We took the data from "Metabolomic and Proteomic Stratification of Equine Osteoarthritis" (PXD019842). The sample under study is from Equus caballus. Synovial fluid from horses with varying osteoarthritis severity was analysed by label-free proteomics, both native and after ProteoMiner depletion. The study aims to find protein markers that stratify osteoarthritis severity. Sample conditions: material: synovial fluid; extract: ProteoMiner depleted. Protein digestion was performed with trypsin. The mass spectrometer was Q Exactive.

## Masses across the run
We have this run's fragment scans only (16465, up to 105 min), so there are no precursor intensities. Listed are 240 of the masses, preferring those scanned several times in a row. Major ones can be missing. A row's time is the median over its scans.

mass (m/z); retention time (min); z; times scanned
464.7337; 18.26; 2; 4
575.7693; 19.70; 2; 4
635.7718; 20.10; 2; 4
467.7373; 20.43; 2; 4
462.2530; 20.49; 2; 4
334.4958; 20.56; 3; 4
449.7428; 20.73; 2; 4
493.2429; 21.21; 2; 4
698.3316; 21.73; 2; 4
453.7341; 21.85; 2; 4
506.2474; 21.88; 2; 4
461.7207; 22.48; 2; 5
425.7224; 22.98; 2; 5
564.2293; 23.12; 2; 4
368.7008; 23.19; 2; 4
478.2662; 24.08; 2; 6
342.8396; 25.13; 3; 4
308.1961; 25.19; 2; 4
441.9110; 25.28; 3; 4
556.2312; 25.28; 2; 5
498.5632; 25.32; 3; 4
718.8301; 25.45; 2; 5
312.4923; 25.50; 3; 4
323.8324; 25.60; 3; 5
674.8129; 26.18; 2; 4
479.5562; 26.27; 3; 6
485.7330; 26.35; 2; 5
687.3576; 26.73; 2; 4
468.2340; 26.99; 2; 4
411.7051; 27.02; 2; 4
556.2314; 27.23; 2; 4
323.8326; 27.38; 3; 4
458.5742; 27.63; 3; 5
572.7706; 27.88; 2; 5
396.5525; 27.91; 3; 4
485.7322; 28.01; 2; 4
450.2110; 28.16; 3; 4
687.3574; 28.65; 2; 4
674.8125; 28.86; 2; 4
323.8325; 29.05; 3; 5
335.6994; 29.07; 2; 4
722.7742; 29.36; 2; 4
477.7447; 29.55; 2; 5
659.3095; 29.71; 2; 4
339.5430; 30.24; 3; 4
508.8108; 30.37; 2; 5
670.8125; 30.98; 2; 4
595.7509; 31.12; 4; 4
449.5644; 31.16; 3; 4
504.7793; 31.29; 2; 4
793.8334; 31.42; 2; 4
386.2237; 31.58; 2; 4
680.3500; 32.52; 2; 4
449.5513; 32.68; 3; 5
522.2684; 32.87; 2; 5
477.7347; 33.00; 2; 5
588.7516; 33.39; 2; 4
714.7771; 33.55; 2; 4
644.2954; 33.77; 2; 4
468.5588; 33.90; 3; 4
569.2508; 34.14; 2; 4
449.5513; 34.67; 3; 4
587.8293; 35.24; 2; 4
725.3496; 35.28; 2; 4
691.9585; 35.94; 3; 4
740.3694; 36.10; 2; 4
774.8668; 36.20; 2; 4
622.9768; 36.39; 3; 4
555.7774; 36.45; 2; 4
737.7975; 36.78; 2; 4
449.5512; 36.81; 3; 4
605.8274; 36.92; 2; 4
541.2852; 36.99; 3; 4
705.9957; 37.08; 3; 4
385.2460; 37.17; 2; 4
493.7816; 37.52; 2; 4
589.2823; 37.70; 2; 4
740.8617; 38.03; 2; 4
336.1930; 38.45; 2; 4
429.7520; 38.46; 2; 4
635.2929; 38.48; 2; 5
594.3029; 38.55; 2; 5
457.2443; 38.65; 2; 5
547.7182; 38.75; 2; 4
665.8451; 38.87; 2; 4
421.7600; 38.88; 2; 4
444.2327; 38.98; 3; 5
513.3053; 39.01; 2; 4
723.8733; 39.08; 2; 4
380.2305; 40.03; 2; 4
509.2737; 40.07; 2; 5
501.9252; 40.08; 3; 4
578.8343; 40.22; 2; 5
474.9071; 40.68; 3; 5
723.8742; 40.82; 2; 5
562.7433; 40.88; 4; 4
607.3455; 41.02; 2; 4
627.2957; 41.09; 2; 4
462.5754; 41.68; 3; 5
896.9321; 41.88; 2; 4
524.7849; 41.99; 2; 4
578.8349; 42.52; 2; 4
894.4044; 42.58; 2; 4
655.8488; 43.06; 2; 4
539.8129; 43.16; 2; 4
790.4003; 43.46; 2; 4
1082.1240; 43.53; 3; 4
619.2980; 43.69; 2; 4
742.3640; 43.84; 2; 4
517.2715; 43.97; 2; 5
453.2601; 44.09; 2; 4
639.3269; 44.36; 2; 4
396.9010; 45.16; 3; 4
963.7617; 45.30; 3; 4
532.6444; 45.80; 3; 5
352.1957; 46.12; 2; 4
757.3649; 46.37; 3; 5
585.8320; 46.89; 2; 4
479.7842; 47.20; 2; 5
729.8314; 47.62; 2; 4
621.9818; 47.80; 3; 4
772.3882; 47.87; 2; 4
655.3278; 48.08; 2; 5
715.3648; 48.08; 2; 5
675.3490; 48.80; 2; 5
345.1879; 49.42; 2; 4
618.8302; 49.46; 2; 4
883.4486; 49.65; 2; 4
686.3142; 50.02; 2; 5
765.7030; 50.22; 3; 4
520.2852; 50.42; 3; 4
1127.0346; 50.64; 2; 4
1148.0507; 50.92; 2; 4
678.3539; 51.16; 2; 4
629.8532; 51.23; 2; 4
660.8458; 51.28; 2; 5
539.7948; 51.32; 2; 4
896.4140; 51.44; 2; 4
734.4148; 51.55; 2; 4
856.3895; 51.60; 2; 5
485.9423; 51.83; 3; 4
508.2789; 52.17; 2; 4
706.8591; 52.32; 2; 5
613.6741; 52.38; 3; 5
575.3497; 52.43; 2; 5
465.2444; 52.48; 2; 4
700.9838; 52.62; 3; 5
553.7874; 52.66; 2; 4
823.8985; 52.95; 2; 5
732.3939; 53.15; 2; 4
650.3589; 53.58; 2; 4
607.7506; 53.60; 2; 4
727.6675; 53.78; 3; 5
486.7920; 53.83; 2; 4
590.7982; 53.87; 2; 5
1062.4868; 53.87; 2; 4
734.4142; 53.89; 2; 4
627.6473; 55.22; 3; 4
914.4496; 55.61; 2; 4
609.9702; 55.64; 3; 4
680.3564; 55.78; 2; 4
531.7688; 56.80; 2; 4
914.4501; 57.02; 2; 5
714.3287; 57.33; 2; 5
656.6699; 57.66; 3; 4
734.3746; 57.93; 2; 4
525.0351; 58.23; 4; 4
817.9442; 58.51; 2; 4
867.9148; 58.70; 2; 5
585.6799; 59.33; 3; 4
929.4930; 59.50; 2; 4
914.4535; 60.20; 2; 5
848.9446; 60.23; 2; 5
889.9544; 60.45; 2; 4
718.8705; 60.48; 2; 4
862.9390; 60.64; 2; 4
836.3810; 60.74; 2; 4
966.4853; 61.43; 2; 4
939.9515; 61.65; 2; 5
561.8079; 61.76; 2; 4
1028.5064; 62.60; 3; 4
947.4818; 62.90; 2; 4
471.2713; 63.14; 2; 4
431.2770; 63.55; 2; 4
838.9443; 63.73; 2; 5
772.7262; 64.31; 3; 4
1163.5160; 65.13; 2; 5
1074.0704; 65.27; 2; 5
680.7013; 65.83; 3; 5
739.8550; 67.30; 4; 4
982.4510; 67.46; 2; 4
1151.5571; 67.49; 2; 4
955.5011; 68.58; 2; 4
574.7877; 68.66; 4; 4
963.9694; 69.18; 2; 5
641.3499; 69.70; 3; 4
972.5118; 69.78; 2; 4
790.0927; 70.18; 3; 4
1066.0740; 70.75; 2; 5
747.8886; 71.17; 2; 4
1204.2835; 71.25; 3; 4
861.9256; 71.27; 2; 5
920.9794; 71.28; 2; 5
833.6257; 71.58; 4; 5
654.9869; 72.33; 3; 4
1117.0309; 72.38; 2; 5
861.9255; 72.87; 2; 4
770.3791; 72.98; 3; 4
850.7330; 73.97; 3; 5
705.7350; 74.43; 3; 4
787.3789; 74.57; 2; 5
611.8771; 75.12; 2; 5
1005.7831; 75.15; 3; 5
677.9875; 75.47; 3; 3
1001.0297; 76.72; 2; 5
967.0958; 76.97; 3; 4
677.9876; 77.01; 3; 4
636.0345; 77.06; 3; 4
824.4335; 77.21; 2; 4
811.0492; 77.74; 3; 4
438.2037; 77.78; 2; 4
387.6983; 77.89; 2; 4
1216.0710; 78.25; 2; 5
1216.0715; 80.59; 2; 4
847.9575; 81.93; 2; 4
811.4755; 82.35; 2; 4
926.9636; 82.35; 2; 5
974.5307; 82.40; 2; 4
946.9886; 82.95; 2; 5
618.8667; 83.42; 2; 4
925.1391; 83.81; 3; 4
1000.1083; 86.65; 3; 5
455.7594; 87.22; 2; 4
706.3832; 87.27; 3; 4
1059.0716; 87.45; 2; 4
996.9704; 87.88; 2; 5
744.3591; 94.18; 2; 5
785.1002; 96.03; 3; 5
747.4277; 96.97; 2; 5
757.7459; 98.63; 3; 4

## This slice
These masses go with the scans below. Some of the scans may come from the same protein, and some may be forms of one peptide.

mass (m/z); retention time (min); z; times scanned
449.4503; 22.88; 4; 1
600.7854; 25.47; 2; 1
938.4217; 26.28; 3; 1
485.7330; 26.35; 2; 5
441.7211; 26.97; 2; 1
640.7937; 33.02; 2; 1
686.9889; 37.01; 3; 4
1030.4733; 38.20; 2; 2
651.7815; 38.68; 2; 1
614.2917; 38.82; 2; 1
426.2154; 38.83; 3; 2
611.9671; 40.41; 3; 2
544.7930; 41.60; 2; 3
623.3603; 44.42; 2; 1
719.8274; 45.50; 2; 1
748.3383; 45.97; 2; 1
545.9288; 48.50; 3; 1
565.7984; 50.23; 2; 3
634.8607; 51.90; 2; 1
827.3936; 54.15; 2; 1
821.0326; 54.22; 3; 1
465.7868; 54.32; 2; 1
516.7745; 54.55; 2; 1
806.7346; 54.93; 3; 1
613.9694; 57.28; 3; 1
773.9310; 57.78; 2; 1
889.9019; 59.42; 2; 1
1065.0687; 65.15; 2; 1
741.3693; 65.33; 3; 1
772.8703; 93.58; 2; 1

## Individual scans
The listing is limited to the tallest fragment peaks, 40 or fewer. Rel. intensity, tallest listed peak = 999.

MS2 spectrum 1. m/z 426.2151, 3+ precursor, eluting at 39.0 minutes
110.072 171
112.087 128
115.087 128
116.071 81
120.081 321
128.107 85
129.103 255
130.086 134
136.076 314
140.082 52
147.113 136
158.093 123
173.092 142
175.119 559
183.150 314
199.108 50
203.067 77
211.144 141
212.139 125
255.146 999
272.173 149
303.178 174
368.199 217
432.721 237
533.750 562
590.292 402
Marked peaks:
mz,ion
112.087,Imm-R-NH3
120.081,Imm-F
158.093,y1-NH3
175.119,y1
183.150,a2
203.067,int SD
211.144,b2
303.178,y3
368.199,y6 2+
432.721,y7 2+
533.750,y9 2+
590.292,y10 2+
Shortlist:
  PLSDEFREGAR | confident
Protein: Apolipoprotein A-I (APOA1, A0A3Q2KK07)

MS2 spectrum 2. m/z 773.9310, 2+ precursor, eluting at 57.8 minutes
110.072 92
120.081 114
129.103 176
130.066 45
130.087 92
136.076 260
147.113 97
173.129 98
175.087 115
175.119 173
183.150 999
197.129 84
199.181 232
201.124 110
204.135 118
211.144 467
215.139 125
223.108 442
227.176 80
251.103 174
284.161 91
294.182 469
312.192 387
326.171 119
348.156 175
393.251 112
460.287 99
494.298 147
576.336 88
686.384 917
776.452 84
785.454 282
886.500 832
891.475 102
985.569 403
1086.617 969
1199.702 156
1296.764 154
Marked peaks:
mz,ion
136.076,Imm-Y
173.129,int TV-CO
175.119,y1
183.150,int PI-CO
197.129,int VP
201.124,int TV
211.144,int PI
215.139,int IT
223.108,a2
251.103,b2
294.182,int PIT-H2O
312.192,int PIT
326.171,int VPE
348.156,b3
460.287,y4
686.384,y6
785.454,y7
886.500,y8
985.569,y9
1086.617,y10
1199.702,y11
1296.764,y12
Shortlist:
  SYPITVTVPEVVSR | confident
Protein: Clusterin (CLU, Q29482)

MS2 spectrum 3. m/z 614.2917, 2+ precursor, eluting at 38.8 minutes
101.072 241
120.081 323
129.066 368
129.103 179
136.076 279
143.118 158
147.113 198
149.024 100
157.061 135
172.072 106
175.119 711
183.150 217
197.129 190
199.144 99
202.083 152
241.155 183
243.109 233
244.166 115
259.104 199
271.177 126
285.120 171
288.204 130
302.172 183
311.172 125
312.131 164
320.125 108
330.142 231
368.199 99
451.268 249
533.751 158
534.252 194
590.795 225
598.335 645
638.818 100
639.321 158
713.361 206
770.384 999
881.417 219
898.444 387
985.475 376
Marked peaks:
mz,ion
101.072,a2
120.081,Imm-F
129.066,b2
136.076,Imm-Y
172.072,int GN
175.119,y1
202.083,int NS
243.109,b3
259.104,int GNS
271.177,y2-NH3
288.204,y2
312.131,b4-H2O
320.125,int GDF
330.142,b4
451.268,y3
598.335,y4
713.361,y5
770.384,y6
881.417,y7-NH3
898.444,y7
985.475,y8
Shortlist:
  AGNSQGDFYIR | confident
Protein: EGF-containing fibulin-like extracellular matrix protein 2 (EFEMP2, A0A5F5PL54)

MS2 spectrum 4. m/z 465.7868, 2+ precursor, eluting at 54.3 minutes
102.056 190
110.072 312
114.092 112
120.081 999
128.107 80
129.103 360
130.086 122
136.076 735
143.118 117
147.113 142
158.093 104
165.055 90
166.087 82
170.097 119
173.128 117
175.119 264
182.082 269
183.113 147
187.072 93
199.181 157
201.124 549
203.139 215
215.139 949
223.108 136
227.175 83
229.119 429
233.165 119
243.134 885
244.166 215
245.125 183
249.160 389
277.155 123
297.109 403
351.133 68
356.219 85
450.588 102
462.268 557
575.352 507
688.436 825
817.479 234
Marked peaks:
mz,ion
102.056,Imm-E
158.093,y1-NH3
175.119,y1
215.139,a2
243.134,b2
245.125,y2-NH3
356.219,b3
462.268,y4
575.352,y5
688.436,y6
817.479,y7
Shortlist:
  LELLSLSR | confident
Protein: Carboxypeptidase N subunit 2 (CPN2, A0A9L0SFU2)

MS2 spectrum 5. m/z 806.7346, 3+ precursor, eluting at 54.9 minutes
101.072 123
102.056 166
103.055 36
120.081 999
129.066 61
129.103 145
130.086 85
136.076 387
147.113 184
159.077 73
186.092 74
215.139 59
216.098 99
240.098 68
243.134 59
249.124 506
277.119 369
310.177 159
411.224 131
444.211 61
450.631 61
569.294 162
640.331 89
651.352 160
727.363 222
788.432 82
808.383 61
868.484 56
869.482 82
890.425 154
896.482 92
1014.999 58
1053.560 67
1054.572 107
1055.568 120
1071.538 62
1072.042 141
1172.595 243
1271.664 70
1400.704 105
Marked peaks:
mz,ion
101.072,Imm-Q
102.056,Imm-E
120.081,Imm-F
129.103,y1-H2O
130.086,y1-NH3
136.076,Imm-Y
147.113,y1
159.077,int TG
215.139,int EL-CO
243.134,int EL
249.124,a2
277.119,b2
310.177,y2
411.224,y3
569.294,y5
640.331,y6
727.363,y7
788.432,b6
890.425,y8
1014.999,y18 2+
1071.538,y19 2+
1072.042,y19 2+ 13C
1172.595,b10
1271.664,b11
1400.704,b12
Shortlist:
  FELELRPTGEVEQYSASATYK | confident
Protein: Apolipoprotein B (APOB, A0A3Q2HRX3)

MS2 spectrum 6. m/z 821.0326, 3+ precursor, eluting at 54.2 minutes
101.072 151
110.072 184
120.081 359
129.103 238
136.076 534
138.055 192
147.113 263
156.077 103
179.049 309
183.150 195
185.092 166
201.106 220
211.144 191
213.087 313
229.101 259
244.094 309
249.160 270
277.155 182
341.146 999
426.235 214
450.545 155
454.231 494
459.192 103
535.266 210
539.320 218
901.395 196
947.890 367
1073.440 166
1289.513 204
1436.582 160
Marked peaks:
mz,ion
101.072,Imm-Q
110.072,Imm-H
120.081,Imm-F
179.049,y1
183.150,a2
211.144,b2
341.146,int PDQ
426.235,a4
454.231,b4
459.192,int PMTE
535.266,y4
901.395,y7
947.890,y16 2+
1073.440,y9
1289.513,y11
1436.582,y12
Shortlist:
  LPDQLPMTEFSEGDNHDRTVC(cam) | probable
Protein: Clusterin (CLU, Q29482)

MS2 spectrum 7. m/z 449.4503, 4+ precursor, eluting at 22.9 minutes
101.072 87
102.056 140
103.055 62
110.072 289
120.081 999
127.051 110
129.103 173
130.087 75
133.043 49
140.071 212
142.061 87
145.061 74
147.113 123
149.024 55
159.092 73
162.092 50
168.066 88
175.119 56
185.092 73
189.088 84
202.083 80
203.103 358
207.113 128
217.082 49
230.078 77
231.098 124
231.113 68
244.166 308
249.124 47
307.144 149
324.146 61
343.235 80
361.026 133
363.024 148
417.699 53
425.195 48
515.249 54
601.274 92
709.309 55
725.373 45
Marked peaks:
mz,ion
102.056,Imm-E
110.072,Imm-H
120.081,Imm-F
129.103,y1-H2O
130.087,y1-NH3
133.043,Imm-C(cam)
147.113,y1
189.088,int SE-CO
202.083,int DN-CO
203.103,a2
217.082,int SE
230.078,int DN
231.098,b2
307.144,y2
515.249,y8 2+
601.274,y10 2+
709.309,y12 2+
Shortlist:
  TEFSEGDNHDRTVC(cam)K | probable
Protein: Clusterin (CLU, Q29482)

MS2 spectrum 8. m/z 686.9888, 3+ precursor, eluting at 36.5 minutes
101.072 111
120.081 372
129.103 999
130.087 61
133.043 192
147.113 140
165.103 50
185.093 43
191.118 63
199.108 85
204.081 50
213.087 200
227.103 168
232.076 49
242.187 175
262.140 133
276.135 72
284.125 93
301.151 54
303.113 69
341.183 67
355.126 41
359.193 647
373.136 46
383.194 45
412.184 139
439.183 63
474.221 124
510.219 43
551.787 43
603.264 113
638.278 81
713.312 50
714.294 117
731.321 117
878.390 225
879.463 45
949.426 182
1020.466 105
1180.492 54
Marked peaks:
mz,ion
101.072,Imm-Q
120.081,Imm-F
129.103,y1-H2O
130.087,y1-NH3
133.043,Imm-C(cam)
147.113,y1
185.093,int PD-CO
199.108,int PE-CO
204.081,int C(cam)A-CO
213.087,int PD
227.103,int PE
232.076,int C(cam)A
242.187,b2
262.140,y2
276.135,int FQ
284.125,int PDA
303.113,int C(cam)AA
341.183,y3-H2O
355.126,int QED-H2O
359.193,y3
373.136,int QED
412.184,int PDAQ
439.183,int PEPD
474.221,y4
510.219,int PEPDA
603.264,y5
638.278,int PEPDAQ
713.312,y6-H2O
714.294,y6-NH3
731.321,y6
878.390,y7
879.463,b8
949.426,y8
1020.466,y9
1180.492,y10
Shortlist:
  LKPEPDAQC(cam)AAFQEDPDK | confident
Protein: Albumin (ALB, P35747)

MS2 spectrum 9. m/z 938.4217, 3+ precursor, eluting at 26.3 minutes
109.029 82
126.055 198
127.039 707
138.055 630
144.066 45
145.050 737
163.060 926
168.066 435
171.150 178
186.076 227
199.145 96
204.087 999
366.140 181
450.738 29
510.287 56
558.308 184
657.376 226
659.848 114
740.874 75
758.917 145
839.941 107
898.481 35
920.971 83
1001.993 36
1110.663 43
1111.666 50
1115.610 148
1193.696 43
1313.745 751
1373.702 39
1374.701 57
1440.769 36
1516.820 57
Marked peaks: none made
Shortlist: none found

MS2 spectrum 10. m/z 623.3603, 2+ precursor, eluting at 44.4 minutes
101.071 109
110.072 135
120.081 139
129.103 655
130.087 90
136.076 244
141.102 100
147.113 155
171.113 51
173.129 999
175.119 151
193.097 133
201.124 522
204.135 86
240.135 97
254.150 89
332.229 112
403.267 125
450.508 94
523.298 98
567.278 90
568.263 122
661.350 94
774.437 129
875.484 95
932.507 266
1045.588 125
Marked peaks:
mz,ion
129.103,y1-H2O
130.087,y1-NH3
147.113,y1
171.113,int LG
173.129,a2
201.124,b2
332.229,y2
403.267,y3
523.298,y9 2+
661.350,y5
774.437,y6
875.484,y7
932.507,y8
1045.588,y9
Shortlist:
  SLLGTLEEAK(cam)K | likely
Protein: Clusterin (CLU, Q29482), if the peptide is right

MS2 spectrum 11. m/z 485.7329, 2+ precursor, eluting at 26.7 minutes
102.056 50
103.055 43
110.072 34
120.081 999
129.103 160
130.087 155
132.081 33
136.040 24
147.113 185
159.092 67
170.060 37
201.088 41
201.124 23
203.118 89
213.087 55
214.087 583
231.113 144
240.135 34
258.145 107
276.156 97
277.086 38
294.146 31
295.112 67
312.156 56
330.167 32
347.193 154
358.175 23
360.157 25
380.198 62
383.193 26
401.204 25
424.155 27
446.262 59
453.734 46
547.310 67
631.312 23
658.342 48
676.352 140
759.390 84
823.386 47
Marked peaks:
mz,ion
102.056,Imm-E
120.081,Imm-F
129.103,y1-H2O
130.087,y1-NH3
147.113,y1
201.088,int AE
201.124,int TV
231.113,b2-CH4SO
258.145,y2-H2O
276.156,y2
277.086,int M(ox)E
295.112,b2
330.167,y3-NH3
347.193,y3
360.157,b3-CH4SO
401.204,int ETVA
424.155,b3
446.262,y4
453.734,precursor-CH4SO 2+
547.310,y5
631.312,b6-CH4SO
658.342,y6-H2O
676.352,y6
759.390,y7-CH4SO
823.386,y7
Shortlist:
  FM(ox)ETVAEK | confident
Protein: Clusterin (CLU, Q29482)

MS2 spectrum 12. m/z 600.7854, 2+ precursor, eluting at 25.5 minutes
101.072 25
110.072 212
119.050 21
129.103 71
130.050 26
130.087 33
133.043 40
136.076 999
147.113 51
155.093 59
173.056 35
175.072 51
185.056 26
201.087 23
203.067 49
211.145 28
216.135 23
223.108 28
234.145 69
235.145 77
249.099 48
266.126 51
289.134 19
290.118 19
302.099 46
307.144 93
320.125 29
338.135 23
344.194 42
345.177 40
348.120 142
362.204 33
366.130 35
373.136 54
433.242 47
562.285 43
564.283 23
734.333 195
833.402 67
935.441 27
Marked peaks:
mz,ion
101.072,Imm-Q
110.072,Imm-H
129.103,y1-H2O
130.087,y1-NH3
133.043,Imm-C(cam)
147.113,y1
249.099,b2-NH3
266.126,b2
289.134,y2-H2O
290.118,y2-NH3
307.144,y2
564.283,y5
935.441,y8
Shortlist:
  HQGQWGTVC(cam)K | probable
Protein: CD5 molecule like (CD5L, A0A9L0TP99)

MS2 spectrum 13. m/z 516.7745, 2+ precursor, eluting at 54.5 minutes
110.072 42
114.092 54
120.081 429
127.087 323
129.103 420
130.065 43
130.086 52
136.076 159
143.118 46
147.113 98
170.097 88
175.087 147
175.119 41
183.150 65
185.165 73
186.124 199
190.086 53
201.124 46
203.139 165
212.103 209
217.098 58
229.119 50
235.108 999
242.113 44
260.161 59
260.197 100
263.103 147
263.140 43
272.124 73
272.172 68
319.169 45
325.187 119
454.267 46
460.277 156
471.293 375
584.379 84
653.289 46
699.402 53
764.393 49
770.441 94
Marked peaks:
mz,ion
120.081,Imm-F
129.103,y1-H2O
130.086,y1-NH3
147.113,y1
201.124,int DI-CO
212.103,int PN
229.119,int DI
235.108,a2
260.197,y2
263.103,b2
325.187,int IPN
454.267,y4-NH3
471.293,y4
584.379,y5
699.402,y6
770.441,y7
Shortlist:
  DFADIPNLK | confident
Protein: Mimecan (OGN, F6PVJ6)

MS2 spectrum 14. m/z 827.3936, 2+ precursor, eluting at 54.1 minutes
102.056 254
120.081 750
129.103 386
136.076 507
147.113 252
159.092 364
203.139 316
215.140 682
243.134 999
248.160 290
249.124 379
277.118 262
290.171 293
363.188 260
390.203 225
Marked peaks:
mz,ion
102.056,Imm-E
120.081,Imm-F
129.103,y1-H2O
147.113,y1
159.092,Imm-W
215.140,a2
243.134,b2
248.160,y2
249.124,int EF-CO
277.118,int EF
363.188,y3
390.203,b3
Shortlist:
  IEFEWNTGTNVDTK | likely
Protein: Apolipoprotein B (APOB, A0A3Q2HRX3), if the peptide is right

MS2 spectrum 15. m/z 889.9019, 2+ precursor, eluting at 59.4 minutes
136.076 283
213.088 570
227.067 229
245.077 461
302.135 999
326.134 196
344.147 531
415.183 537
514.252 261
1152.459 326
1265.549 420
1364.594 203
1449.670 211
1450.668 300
Marked peaks:
mz,ion
213.088,int PD
227.067,b2-H2O
245.077,b2
302.135,y3
326.134,b3-H2O
344.147,b3
415.183,b4
514.252,b5
1152.459,y11
1265.549,y12
Shortlist:
  EDVAVIC(cam)SGQEPGLPDA with a sodium ion in place of a proton (+21.982 Da); the site is not settled | possible
Protein: CD5 molecule like (CD5L, A0A9L0TP99), if the peptide is right

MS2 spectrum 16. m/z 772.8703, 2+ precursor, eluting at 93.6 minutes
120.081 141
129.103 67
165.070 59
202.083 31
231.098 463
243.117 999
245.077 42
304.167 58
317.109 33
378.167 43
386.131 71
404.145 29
Marked peaks:
mz,ion
120.081,Imm-F
202.083,b2
231.098,y2
317.109,b3
378.167,y3
386.131,b4-H2O
404.145,b4
Shortlist:
  (cam)-GSDSVFSGFLLFPD | unlikely
Protein: Adiponectin B (ADIB, A0A3B0ITF5), if the peptide is right

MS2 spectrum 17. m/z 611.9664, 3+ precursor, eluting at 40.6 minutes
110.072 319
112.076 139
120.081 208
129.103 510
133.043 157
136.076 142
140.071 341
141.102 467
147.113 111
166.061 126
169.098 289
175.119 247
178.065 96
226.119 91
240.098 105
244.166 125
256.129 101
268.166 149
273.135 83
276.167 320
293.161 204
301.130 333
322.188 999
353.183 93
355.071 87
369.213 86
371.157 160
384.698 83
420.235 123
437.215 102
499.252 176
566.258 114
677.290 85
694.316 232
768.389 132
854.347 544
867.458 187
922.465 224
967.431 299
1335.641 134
Marked peaks:
mz,ion
120.081,Imm-F
133.043,Imm-C(cam)
141.102,a2
169.098,b2
175.119,y1
256.129,b3
322.188,y2
369.213,int PTAV
371.157,b4
384.698,b8 2+
437.215,y3
499.252,b5
566.258,y4
677.290,y5-NH3
694.316,y5
768.389,b8
854.347,y6
867.458,b9
967.431,y7
1335.641,y11
Shortlist:
  PASDKPTAVIC(cam)QEDFR | confident
Protein: Complement component 4 binding protein alpha (C4BPA, A0A3Q2HVB6)

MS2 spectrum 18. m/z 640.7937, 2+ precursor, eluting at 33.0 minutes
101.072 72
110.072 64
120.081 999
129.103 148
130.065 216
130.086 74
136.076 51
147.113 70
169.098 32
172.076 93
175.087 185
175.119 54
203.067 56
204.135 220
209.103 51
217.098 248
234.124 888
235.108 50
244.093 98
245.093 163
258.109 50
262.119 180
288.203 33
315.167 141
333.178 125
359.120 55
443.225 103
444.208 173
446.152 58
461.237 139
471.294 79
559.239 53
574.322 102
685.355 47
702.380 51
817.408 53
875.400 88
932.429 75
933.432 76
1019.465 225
Marked peaks:
mz,ion
101.072,Imm-Q
120.081,Imm-F
129.103,y1-H2O
130.086,y1-NH3
147.113,y1
203.067,int SD
204.135,y2
217.098,int FS-H2O
234.124,a2
235.108,int FS
244.093,int DQ
245.093,b2-NH3
258.109,int QE
262.119,b2
315.167,y3-H2O
333.178,y3
359.120,int DDQ
443.225,y4-H2O
444.208,y4-NH3
446.152,int SDDQ
461.237,y4
574.322,y5
685.355,y6-NH3
702.380,y6
817.408,y7
932.429,y8
933.432,y8 13C
1019.465,y9
Shortlist:
  NFSDDQLQEGK | confident
Protein: Transgelin (TAGLN2, F6QXN5)

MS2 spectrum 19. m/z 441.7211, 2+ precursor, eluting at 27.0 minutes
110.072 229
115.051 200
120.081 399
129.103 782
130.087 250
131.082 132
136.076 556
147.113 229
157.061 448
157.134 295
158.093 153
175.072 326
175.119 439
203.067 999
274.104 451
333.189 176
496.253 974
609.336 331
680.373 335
Marked peaks:
mz,ion
136.076,Imm-Y
158.093,y1-NH3
175.072,a2
175.119,y1
203.067,b2
274.104,b3
333.189,y3
496.253,y4
609.336,y5
680.373,y6
Shortlist:
  SDAIYSAR | confident
Protein: Prolow-density lipoprotein receptor-related protein 1 (LRP1, F6PMY4)

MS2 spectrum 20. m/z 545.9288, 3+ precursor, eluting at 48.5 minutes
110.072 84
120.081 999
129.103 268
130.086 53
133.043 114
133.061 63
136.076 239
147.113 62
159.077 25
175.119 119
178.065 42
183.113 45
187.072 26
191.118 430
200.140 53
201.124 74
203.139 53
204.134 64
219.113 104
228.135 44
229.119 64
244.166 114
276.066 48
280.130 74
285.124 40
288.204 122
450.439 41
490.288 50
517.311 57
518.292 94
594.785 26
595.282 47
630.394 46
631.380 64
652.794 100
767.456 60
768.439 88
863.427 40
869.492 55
Marked peaks:
mz,ion
110.072,Imm-H
120.081,Imm-F
133.043,Imm-C(cam)
175.119,y1
191.118,a2
201.124,int LD-CO
219.113,b2
229.119,int LD
276.066,int DC(cam)
288.204,y2
518.292,y4
595.282,y9 2+
631.380,y5
652.794,y10 2+
768.439,y6
869.492,y7
Shortlist:
  AFLDC(cam)C(cam)THITQ(deam)LR | probable
Protein: Complement C3 (C3, A0A9L0RG95)

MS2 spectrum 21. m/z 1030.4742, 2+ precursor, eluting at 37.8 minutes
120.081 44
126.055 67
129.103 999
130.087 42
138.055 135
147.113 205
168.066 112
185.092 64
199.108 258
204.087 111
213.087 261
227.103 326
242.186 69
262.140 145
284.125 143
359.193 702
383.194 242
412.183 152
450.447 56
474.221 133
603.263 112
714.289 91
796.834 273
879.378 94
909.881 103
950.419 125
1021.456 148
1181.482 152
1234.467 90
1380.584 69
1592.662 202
Relative to scan 8, the neutral mass is about 0.99 Da heavier. Recurring here: that scan's b2, y1, y2, y3, y4 and y5. Moved by the same mass: that scan's y7 to 879.378, y8 to 950.419, y9 to 1021.456, y10 to 1181.482.
Marked peaks:
mz,ion
120.081,Imm-F
129.103,y1-H2O
130.087,y1-NH3
147.113,y1
185.092,int PD-CO
199.108,int PE-CO
213.087,int PD
227.103,int PE
242.186,b2
262.140,y2
284.125,int PDA
359.193,y3
412.183,int PDAQ
474.221,y4
603.263,y5
714.289,y6-H2O
796.834,y14 2+
879.378,y7
909.881,y16 2+
950.419,y8
1021.456,y9
1181.482,y10
1380.584,y12
1592.662,y14
Shortlist:
  LKPEPDAQC(cam)AAFQ(deam)EDPDK | probable
Protein: Albumin (ALB, P35747)

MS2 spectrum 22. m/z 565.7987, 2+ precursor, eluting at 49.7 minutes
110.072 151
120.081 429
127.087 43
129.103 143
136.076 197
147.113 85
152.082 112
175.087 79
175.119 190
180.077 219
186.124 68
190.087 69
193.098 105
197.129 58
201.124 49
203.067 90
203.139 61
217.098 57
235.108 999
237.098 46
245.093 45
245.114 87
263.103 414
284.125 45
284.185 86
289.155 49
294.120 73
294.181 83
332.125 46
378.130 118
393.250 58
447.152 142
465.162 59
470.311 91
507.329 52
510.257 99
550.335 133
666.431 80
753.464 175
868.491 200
Marked peaks:
mz,ion
120.081,Imm-F
175.119,y1
197.129,int VP
203.067,int DS
235.108,a2
245.093,b2-H2O
263.103,b2
284.185,y5 2+
294.181,int VPP
378.130,b3
393.250,int VPPV
447.152,b4-H2O
465.162,b4
470.311,y4
550.335,y5-NH3
666.431,y6
753.464,y7
868.491,y8
Shortlist:
  DFDSVPPVVR | confident
Protein: Complement C3 (C3, A0A9L0RG95)

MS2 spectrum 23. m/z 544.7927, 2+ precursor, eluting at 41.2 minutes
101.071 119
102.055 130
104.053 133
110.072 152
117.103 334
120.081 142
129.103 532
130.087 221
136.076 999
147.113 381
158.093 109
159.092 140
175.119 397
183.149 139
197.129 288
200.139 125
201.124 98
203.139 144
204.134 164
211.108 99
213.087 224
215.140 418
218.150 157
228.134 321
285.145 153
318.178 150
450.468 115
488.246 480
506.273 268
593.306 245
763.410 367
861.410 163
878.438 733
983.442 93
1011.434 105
Marked peaks: none made
Shortlist: no peptide assigned

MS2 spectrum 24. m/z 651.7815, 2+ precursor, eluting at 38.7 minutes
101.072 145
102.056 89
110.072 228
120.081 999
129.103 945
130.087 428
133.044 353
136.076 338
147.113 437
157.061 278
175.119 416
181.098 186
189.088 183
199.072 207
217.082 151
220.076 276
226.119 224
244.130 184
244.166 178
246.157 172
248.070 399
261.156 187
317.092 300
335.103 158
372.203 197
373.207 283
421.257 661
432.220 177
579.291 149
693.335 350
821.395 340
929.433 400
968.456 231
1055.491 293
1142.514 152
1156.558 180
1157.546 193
Marked peaks:
mz,ion
101.072,Imm-Q
102.056,Imm-E
120.081,Imm-F
133.044,a1
220.076,a2
246.157,y2
248.070,b2
317.092,b3-H2O
335.103,b3
432.220,y4
579.291,y5
693.335,y6
821.395,y7
968.456,y8
1055.491,y9
1142.514,y10
Shortlist:
  C(cam)SSFQNFGERA | confident
Protein: Albumin (ALB, P35747)

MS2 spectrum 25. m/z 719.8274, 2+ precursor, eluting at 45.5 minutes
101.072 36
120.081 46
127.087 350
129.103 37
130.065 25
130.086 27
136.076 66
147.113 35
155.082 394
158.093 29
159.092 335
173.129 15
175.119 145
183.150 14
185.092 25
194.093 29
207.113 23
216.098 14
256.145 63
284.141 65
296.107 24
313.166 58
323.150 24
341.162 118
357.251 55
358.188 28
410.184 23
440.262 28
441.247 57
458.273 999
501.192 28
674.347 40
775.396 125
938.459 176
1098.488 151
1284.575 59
Marked peaks:
mz,ion
127.087,a2
136.076,Imm-Y
155.082,b2
158.093,y1-NH3
159.092,Imm-W
175.119,y1
185.092,int PS
256.145,int PW-CO
284.141,int PW
313.166,a3
323.150,b3-H2O
341.162,b3
440.262,y4-H2O
441.247,y4-NH3
458.273,y4
501.192,b4
674.347,y6
775.396,y7
938.459,y8
1098.488,y9
1284.575,y10
Shortlist:
  GPWC(cam)YTTDPSVR | confident
Protein: Plasminogen (PLG, A0A9L0SQ87)

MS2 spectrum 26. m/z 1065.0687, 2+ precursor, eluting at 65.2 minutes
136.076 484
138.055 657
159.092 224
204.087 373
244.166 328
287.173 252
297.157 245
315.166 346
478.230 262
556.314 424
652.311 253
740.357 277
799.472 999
Marked peaks:
mz,ion
136.076,Imm-Y
244.166,y2
287.173,a4
297.157,b4-H2O
315.166,b4
478.230,b5
556.314,int PPFTI
799.472,y7
Shortlist:
  SGGLYLPAQESQVPPFTIPK | possible
Protein: Apolipoprotein B (APOB, A0A3Q2HRX3), if the peptide is right

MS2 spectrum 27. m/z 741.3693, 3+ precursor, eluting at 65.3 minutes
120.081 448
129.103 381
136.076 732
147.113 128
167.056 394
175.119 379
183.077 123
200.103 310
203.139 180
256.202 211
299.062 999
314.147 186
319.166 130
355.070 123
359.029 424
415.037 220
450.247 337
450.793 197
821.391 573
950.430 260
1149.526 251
Marked peaks:
mz,ion
120.081,Imm-F
136.076,Imm-Y
175.119,y1
183.077,b2-NH3
200.103,b2
314.147,b3
450.247,y3
821.391,y7
950.430,y8
1149.526,y10
Shortlist:
  AQNLYQELLAQEGQADFQR | probable
Protein: Apolipoprotein B (APOB, A0A3Q2HRX3)

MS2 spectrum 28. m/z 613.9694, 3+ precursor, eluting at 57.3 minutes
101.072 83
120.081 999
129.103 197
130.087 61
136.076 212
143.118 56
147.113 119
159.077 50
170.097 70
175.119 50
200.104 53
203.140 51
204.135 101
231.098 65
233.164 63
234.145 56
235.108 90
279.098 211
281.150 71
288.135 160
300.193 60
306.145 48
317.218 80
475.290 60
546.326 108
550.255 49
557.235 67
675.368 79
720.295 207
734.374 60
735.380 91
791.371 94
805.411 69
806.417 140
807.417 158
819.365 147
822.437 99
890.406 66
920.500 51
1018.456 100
Marked peaks:
mz,ion
101.072,Imm-Q
120.081,Imm-F
129.103,y1-H2O
130.087,y1-NH3
136.076,Imm-Y
147.113,y1
159.077,int AS
200.104,int AQ
204.135,y2
279.098,int DY
300.193,y3-NH3
317.218,y3
475.290,y5
546.326,y6
557.235,b5
675.368,y7
720.295,b6
791.371,a7
805.411,y8-NH3
806.417,y15 2+
819.365,b7
822.437,y8
890.406,b8
1018.456,b9
Shortlist:
  (+26)-DSGRDYVAQFEASALGK | probable
Protein: Apolipoprotein A-I (APOA1, P15497, Bos taurus), a common contaminant

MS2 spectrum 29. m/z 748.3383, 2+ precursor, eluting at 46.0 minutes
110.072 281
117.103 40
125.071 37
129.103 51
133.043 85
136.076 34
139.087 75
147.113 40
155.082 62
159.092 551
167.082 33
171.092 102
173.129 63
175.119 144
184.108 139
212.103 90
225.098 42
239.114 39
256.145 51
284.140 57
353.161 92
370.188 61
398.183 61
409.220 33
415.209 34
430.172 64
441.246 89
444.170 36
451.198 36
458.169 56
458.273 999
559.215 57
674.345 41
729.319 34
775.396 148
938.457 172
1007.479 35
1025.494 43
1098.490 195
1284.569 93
Against scan 25, the neutral mass is about 57.02 Da heavier. Recurring here: scan 25's y1, y4, y6, y7, y8, y9 and y10. Moved by the same mass: scan 25's b2 to 212.103, b3 to 398.183.
Marked peaks:
mz,ion
133.043,Imm-C(cam)
136.076,Imm-Y
159.092,Imm-W
175.119,y1
184.108,a2
212.103,b2
256.145,int PW-CO
284.140,int PW
370.188,a3
398.183,b3
441.246,y4-NH3
444.170,int PWC(cam)
458.273,y4
674.345,y6
775.396,y7
938.457,y8
1098.490,y9
1284.569,y10
Shortlist:
  (cam)-GPWC(cam)YTTDPSVR | likely
Protein: Plasminogen (PLG, A0A9L0SQ87), if the peptide is right

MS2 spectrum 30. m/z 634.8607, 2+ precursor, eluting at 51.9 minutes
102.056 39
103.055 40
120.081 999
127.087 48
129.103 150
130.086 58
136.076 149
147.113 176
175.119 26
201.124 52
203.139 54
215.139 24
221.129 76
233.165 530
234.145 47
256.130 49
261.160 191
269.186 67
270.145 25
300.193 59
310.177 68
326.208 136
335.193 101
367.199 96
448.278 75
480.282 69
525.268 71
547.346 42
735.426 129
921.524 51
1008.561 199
Marked peaks:
mz,ion
120.081,Imm-F
129.103,y1-H2O
130.086,y1-NH3
147.113,y1
201.124,int LS
215.139,int LT
233.165,a2
234.145,y2
261.160,b2
335.193,y3
448.278,y4
547.346,y5
735.426,y7
921.524,y9
1008.561,y10
Shortlist:
  FLSSVSTVLTSK | confident
Protein: Hemoglobin subunit alpha (HBA, P01958) (or a close relative)

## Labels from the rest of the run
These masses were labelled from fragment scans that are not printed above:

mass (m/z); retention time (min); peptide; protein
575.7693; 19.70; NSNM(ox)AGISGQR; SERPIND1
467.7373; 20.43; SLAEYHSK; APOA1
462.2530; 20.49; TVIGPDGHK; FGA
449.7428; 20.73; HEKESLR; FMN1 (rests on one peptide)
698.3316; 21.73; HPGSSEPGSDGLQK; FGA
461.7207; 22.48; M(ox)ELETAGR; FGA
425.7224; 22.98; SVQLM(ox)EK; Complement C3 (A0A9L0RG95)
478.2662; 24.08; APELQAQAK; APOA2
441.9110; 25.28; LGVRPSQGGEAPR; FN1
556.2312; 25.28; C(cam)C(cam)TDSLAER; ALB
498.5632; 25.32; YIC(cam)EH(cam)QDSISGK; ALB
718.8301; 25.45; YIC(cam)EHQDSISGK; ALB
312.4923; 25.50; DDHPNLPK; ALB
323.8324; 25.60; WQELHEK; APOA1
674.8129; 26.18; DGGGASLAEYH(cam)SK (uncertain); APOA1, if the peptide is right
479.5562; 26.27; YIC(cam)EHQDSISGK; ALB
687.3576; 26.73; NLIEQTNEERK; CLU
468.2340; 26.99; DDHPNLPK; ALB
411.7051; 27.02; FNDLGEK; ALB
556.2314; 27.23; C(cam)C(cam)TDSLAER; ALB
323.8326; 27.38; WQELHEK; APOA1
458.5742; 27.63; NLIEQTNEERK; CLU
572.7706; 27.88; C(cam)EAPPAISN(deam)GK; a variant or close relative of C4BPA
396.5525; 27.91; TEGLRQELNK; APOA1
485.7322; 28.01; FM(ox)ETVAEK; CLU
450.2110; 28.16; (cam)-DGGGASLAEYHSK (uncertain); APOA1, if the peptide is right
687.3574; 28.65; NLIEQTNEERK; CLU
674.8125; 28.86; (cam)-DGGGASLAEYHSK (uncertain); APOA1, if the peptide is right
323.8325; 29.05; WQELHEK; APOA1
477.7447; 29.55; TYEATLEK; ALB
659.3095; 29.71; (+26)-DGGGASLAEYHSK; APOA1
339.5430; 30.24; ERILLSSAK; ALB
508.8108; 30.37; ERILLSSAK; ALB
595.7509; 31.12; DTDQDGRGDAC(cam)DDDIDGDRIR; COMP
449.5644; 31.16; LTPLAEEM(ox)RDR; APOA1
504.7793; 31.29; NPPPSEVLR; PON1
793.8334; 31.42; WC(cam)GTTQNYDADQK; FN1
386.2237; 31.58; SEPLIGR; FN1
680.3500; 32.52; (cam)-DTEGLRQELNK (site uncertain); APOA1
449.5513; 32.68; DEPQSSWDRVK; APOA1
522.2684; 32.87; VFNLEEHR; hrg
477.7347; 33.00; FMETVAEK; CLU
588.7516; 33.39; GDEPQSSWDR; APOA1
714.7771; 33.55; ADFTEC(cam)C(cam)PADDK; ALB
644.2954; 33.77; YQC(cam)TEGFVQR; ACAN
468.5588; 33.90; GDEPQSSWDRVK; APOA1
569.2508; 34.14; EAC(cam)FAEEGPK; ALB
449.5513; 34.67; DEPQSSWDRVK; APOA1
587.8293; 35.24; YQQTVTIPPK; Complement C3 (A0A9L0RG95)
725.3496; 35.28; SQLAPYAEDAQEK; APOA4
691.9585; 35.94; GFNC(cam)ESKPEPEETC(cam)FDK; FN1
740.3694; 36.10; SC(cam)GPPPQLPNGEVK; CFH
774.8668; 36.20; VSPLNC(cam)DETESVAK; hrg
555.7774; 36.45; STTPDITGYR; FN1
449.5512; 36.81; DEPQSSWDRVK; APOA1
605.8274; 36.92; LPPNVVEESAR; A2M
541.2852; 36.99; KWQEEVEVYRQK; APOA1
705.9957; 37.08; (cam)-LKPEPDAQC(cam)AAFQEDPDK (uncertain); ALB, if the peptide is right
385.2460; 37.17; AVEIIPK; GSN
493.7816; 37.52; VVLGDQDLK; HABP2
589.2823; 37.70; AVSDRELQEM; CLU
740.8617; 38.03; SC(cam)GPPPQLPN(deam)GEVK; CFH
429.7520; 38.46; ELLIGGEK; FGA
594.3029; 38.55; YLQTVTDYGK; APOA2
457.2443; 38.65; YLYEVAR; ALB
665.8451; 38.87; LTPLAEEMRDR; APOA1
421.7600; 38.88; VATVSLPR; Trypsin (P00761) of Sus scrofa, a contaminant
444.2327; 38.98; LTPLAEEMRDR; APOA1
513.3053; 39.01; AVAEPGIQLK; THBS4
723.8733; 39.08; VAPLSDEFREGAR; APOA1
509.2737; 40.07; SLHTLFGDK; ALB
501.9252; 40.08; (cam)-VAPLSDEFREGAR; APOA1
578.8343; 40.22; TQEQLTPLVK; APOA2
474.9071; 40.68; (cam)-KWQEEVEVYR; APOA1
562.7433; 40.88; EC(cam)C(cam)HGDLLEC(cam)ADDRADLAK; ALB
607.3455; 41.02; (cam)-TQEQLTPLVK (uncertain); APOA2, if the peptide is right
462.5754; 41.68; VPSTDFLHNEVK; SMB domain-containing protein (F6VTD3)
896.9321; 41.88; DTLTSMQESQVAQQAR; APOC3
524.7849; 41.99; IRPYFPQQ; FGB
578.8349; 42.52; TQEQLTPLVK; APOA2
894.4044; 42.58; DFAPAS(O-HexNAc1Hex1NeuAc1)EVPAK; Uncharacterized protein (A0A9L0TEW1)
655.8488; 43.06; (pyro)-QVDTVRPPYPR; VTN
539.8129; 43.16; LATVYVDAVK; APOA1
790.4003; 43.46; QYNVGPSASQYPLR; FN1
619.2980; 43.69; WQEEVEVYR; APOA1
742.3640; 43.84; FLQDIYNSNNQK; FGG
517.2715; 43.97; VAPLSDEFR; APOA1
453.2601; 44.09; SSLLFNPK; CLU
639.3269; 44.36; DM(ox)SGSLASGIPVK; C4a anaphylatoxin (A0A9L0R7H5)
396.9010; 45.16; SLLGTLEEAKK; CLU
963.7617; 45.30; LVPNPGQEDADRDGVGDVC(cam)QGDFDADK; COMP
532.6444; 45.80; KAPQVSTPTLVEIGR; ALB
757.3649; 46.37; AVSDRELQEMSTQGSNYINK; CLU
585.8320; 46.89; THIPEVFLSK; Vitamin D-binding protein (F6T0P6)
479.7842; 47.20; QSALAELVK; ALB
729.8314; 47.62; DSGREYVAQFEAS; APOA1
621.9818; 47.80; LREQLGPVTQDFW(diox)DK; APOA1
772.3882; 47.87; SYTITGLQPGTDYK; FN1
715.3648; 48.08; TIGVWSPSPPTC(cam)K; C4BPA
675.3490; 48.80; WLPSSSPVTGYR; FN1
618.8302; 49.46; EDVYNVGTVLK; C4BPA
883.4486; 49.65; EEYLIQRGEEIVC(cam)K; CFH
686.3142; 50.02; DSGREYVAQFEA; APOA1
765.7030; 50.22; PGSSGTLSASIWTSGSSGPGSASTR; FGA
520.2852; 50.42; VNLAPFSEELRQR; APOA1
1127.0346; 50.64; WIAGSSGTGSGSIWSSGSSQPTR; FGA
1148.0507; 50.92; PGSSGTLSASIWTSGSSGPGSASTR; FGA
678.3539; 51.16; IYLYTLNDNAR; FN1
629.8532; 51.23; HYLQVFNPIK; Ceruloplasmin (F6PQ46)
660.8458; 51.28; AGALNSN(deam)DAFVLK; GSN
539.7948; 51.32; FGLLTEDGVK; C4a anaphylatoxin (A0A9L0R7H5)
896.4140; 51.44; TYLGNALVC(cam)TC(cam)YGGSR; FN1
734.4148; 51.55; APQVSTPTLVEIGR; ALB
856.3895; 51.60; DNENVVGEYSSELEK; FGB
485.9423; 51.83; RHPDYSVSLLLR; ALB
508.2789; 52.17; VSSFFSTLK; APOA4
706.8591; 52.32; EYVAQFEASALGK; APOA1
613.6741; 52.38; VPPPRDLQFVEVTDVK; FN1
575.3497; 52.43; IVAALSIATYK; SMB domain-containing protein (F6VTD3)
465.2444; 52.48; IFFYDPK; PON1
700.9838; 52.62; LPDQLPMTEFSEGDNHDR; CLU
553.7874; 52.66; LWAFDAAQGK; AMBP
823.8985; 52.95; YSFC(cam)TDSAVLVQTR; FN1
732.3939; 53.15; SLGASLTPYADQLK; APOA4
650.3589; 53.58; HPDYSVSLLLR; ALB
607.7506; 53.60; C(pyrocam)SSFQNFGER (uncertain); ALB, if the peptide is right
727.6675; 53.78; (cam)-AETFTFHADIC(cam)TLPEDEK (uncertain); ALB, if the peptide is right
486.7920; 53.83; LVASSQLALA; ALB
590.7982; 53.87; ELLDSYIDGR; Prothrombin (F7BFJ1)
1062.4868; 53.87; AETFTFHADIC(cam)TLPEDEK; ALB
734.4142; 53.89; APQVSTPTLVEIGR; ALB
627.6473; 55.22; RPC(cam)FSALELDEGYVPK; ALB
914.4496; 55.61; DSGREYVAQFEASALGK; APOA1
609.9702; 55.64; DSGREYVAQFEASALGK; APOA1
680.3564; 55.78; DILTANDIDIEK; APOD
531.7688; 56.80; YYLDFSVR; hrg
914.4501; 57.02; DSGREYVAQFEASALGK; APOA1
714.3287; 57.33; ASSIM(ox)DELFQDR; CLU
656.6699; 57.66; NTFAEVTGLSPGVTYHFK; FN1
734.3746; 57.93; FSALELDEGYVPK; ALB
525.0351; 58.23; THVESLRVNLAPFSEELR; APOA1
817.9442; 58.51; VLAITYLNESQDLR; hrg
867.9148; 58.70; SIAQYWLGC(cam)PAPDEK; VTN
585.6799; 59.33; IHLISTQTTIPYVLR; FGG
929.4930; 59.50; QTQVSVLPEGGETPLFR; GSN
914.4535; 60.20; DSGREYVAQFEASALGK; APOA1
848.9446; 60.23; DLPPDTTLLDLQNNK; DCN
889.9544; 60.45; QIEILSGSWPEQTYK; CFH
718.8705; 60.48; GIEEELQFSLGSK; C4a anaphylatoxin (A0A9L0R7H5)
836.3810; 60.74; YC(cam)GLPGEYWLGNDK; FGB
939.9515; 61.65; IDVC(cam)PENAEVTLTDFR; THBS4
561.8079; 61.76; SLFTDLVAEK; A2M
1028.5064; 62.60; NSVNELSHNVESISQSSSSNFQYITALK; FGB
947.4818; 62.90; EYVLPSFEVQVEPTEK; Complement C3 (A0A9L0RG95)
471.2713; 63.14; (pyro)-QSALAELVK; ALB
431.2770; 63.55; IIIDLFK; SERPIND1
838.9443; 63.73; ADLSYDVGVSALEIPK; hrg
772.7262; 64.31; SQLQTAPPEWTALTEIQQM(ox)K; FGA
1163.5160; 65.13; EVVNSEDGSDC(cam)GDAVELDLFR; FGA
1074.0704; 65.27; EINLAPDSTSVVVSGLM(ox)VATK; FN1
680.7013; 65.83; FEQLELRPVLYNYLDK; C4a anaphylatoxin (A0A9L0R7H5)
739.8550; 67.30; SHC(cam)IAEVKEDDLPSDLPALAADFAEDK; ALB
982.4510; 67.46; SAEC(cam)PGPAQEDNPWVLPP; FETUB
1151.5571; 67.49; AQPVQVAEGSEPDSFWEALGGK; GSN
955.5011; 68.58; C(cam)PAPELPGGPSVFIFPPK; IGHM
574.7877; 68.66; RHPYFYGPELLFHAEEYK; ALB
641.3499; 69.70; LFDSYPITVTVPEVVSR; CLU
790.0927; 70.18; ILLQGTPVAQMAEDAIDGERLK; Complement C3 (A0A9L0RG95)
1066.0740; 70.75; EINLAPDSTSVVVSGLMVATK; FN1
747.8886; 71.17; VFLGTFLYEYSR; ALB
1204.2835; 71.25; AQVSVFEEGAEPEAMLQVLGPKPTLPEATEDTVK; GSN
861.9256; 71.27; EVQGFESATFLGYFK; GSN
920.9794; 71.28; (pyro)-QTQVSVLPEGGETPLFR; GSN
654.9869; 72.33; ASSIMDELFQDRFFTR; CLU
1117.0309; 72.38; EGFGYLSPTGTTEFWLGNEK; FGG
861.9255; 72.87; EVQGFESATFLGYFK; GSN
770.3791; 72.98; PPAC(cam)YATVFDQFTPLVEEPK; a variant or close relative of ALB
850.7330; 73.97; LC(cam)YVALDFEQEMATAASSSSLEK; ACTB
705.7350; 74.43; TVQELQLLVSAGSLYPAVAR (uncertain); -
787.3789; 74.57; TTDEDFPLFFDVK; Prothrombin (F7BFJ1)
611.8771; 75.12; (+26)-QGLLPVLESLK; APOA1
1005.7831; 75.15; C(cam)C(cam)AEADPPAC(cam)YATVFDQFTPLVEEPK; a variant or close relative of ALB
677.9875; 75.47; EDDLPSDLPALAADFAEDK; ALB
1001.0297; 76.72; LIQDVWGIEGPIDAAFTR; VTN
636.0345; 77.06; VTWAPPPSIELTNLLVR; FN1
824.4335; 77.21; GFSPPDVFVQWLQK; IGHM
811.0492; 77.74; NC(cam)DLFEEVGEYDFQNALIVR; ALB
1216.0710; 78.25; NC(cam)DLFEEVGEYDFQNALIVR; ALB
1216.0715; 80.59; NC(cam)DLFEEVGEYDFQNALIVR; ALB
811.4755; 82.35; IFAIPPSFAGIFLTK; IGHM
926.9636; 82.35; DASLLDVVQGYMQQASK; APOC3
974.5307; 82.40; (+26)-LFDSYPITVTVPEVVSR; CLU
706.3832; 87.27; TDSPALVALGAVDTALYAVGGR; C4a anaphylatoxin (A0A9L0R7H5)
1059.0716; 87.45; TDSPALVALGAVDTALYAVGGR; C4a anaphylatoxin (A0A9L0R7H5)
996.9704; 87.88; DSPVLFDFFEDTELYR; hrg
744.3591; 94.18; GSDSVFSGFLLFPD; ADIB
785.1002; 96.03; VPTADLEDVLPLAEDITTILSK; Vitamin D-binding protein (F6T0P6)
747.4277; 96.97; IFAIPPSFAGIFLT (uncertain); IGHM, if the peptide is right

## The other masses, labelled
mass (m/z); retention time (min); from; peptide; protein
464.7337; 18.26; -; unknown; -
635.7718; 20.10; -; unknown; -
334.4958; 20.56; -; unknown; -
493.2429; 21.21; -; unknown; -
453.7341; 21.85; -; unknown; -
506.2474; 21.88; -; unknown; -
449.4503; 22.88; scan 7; TEFSEGDNHDRTVC(cam)K; CLU
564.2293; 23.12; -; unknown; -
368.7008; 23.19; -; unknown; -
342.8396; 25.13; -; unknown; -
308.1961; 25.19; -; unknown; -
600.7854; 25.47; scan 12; HQGQWGTVC(cam)K; CD5L
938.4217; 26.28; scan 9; unknown; -
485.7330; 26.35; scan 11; FM(ox)ETVAEK; CLU
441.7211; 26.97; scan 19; SDAIYSAR; LRP1
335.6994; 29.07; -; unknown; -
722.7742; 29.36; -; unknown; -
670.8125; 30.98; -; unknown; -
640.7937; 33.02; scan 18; NFSDDQLQEGK; TAGLN2
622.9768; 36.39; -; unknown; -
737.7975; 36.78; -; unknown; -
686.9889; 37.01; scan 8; LKPEPDAQC(cam)AAFQEDPDK; ALB
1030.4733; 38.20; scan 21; LKPEPDAQC(cam)AAFQ(deam)EDPDK; ALB
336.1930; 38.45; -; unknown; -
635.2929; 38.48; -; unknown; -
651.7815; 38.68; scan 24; C(cam)SSFQNFGERA; ALB
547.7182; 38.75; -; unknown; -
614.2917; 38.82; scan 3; AGNSQGDFYIR; EFEMP2
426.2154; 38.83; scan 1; PLSDEFREGAR; APOA1
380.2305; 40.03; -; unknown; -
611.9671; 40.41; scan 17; PASDKPTAVIC(cam)QEDFR; C4BPA
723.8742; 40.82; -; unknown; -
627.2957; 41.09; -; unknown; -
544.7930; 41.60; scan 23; unknown; -
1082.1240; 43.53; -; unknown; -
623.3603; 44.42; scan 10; SLLGTLEEAK(cam)K (uncertain); CLU, if the peptide is right
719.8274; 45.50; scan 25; GPWC(cam)YTTDPSVR; PLG
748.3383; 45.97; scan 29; (cam)-GPWC(cam)YTTDPSVR (uncertain); PLG, if the peptide is right
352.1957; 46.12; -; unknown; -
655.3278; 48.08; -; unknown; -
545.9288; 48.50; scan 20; AFLDC(cam)C(cam)THITQ(deam)LR; Complement C3 (A0A9L0RG95)
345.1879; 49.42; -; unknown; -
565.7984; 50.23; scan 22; DFDSVPPVVR; Complement C3 (A0A9L0RG95)
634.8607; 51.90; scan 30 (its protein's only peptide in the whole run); FLSSVSTVLTSK; HBA (or a close relative) (rests on one peptide)
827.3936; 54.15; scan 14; IEFEWNTGTNVDTK (uncertain); APOB, if the peptide is right
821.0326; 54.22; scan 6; LPDQLPMTEFSEGDNHDRTVC(cam); CLU
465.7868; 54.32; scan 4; LELLSLSR; CPN2
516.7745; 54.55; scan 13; DFADIPNLK; OGN
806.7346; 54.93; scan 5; FELELRPTGEVEQYSASATYK; APOB
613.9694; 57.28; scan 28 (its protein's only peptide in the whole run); (+26)-DSGRDYVAQFEASALGK; APOA1 of Bos taurus, a contaminant (rests on one peptide)
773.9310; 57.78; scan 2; SYPITVTVPEVVSR; CLU
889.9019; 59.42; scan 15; EDVAVIC(cam)SGQEPGLPDA plus a sodium ion in place of a proton (+21.982 Da), site not determined (only a guess); CD5L, if the peptide is right
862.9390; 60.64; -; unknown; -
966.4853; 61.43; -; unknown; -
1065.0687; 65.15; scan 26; SGGLYLPAQESQVPPFTIPK (uncertain); APOB, if the peptide is right
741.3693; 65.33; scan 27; AQNLYQELLAQEGQADFQR; APOB
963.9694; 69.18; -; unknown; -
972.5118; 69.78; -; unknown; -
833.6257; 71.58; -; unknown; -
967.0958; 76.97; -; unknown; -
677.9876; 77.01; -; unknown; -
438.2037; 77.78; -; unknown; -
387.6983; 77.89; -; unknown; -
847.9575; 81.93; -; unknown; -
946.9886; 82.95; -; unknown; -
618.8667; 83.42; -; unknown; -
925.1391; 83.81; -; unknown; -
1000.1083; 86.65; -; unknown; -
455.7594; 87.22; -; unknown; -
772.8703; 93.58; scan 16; (cam)-GSDSVFSGFLLFPD (only a guess); ADIB, if the peptide is right
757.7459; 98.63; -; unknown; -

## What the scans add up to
- Scans 2, 6, 7 and 11: 4 peptides of Clusterin (CLU, Q29482). These scans cover residues 265-286, 412-425 and 430-437 of its 449 residues. Scan 10 may belong here too.
- Scans 5 and 27: 2 peptides of Apolipoprotein B (APOB, A0A3Q2HRX3). These scans cover residues 996-1016 and 4136-4154 of its 4562 residues. Scans 14 and 26 may belong here too.
- Scans 8, 21 and 24: 2 peptides of Albumin (ALB, P35747). These scans cover residues 139-156 and 223-233 of its 607 residues.
- Scans 20 and 22: 2 peptides of Complement C3 (C3, A0A9L0RG95). These scans cover residues 796-808 and 1318-1327 of its 1736 residues.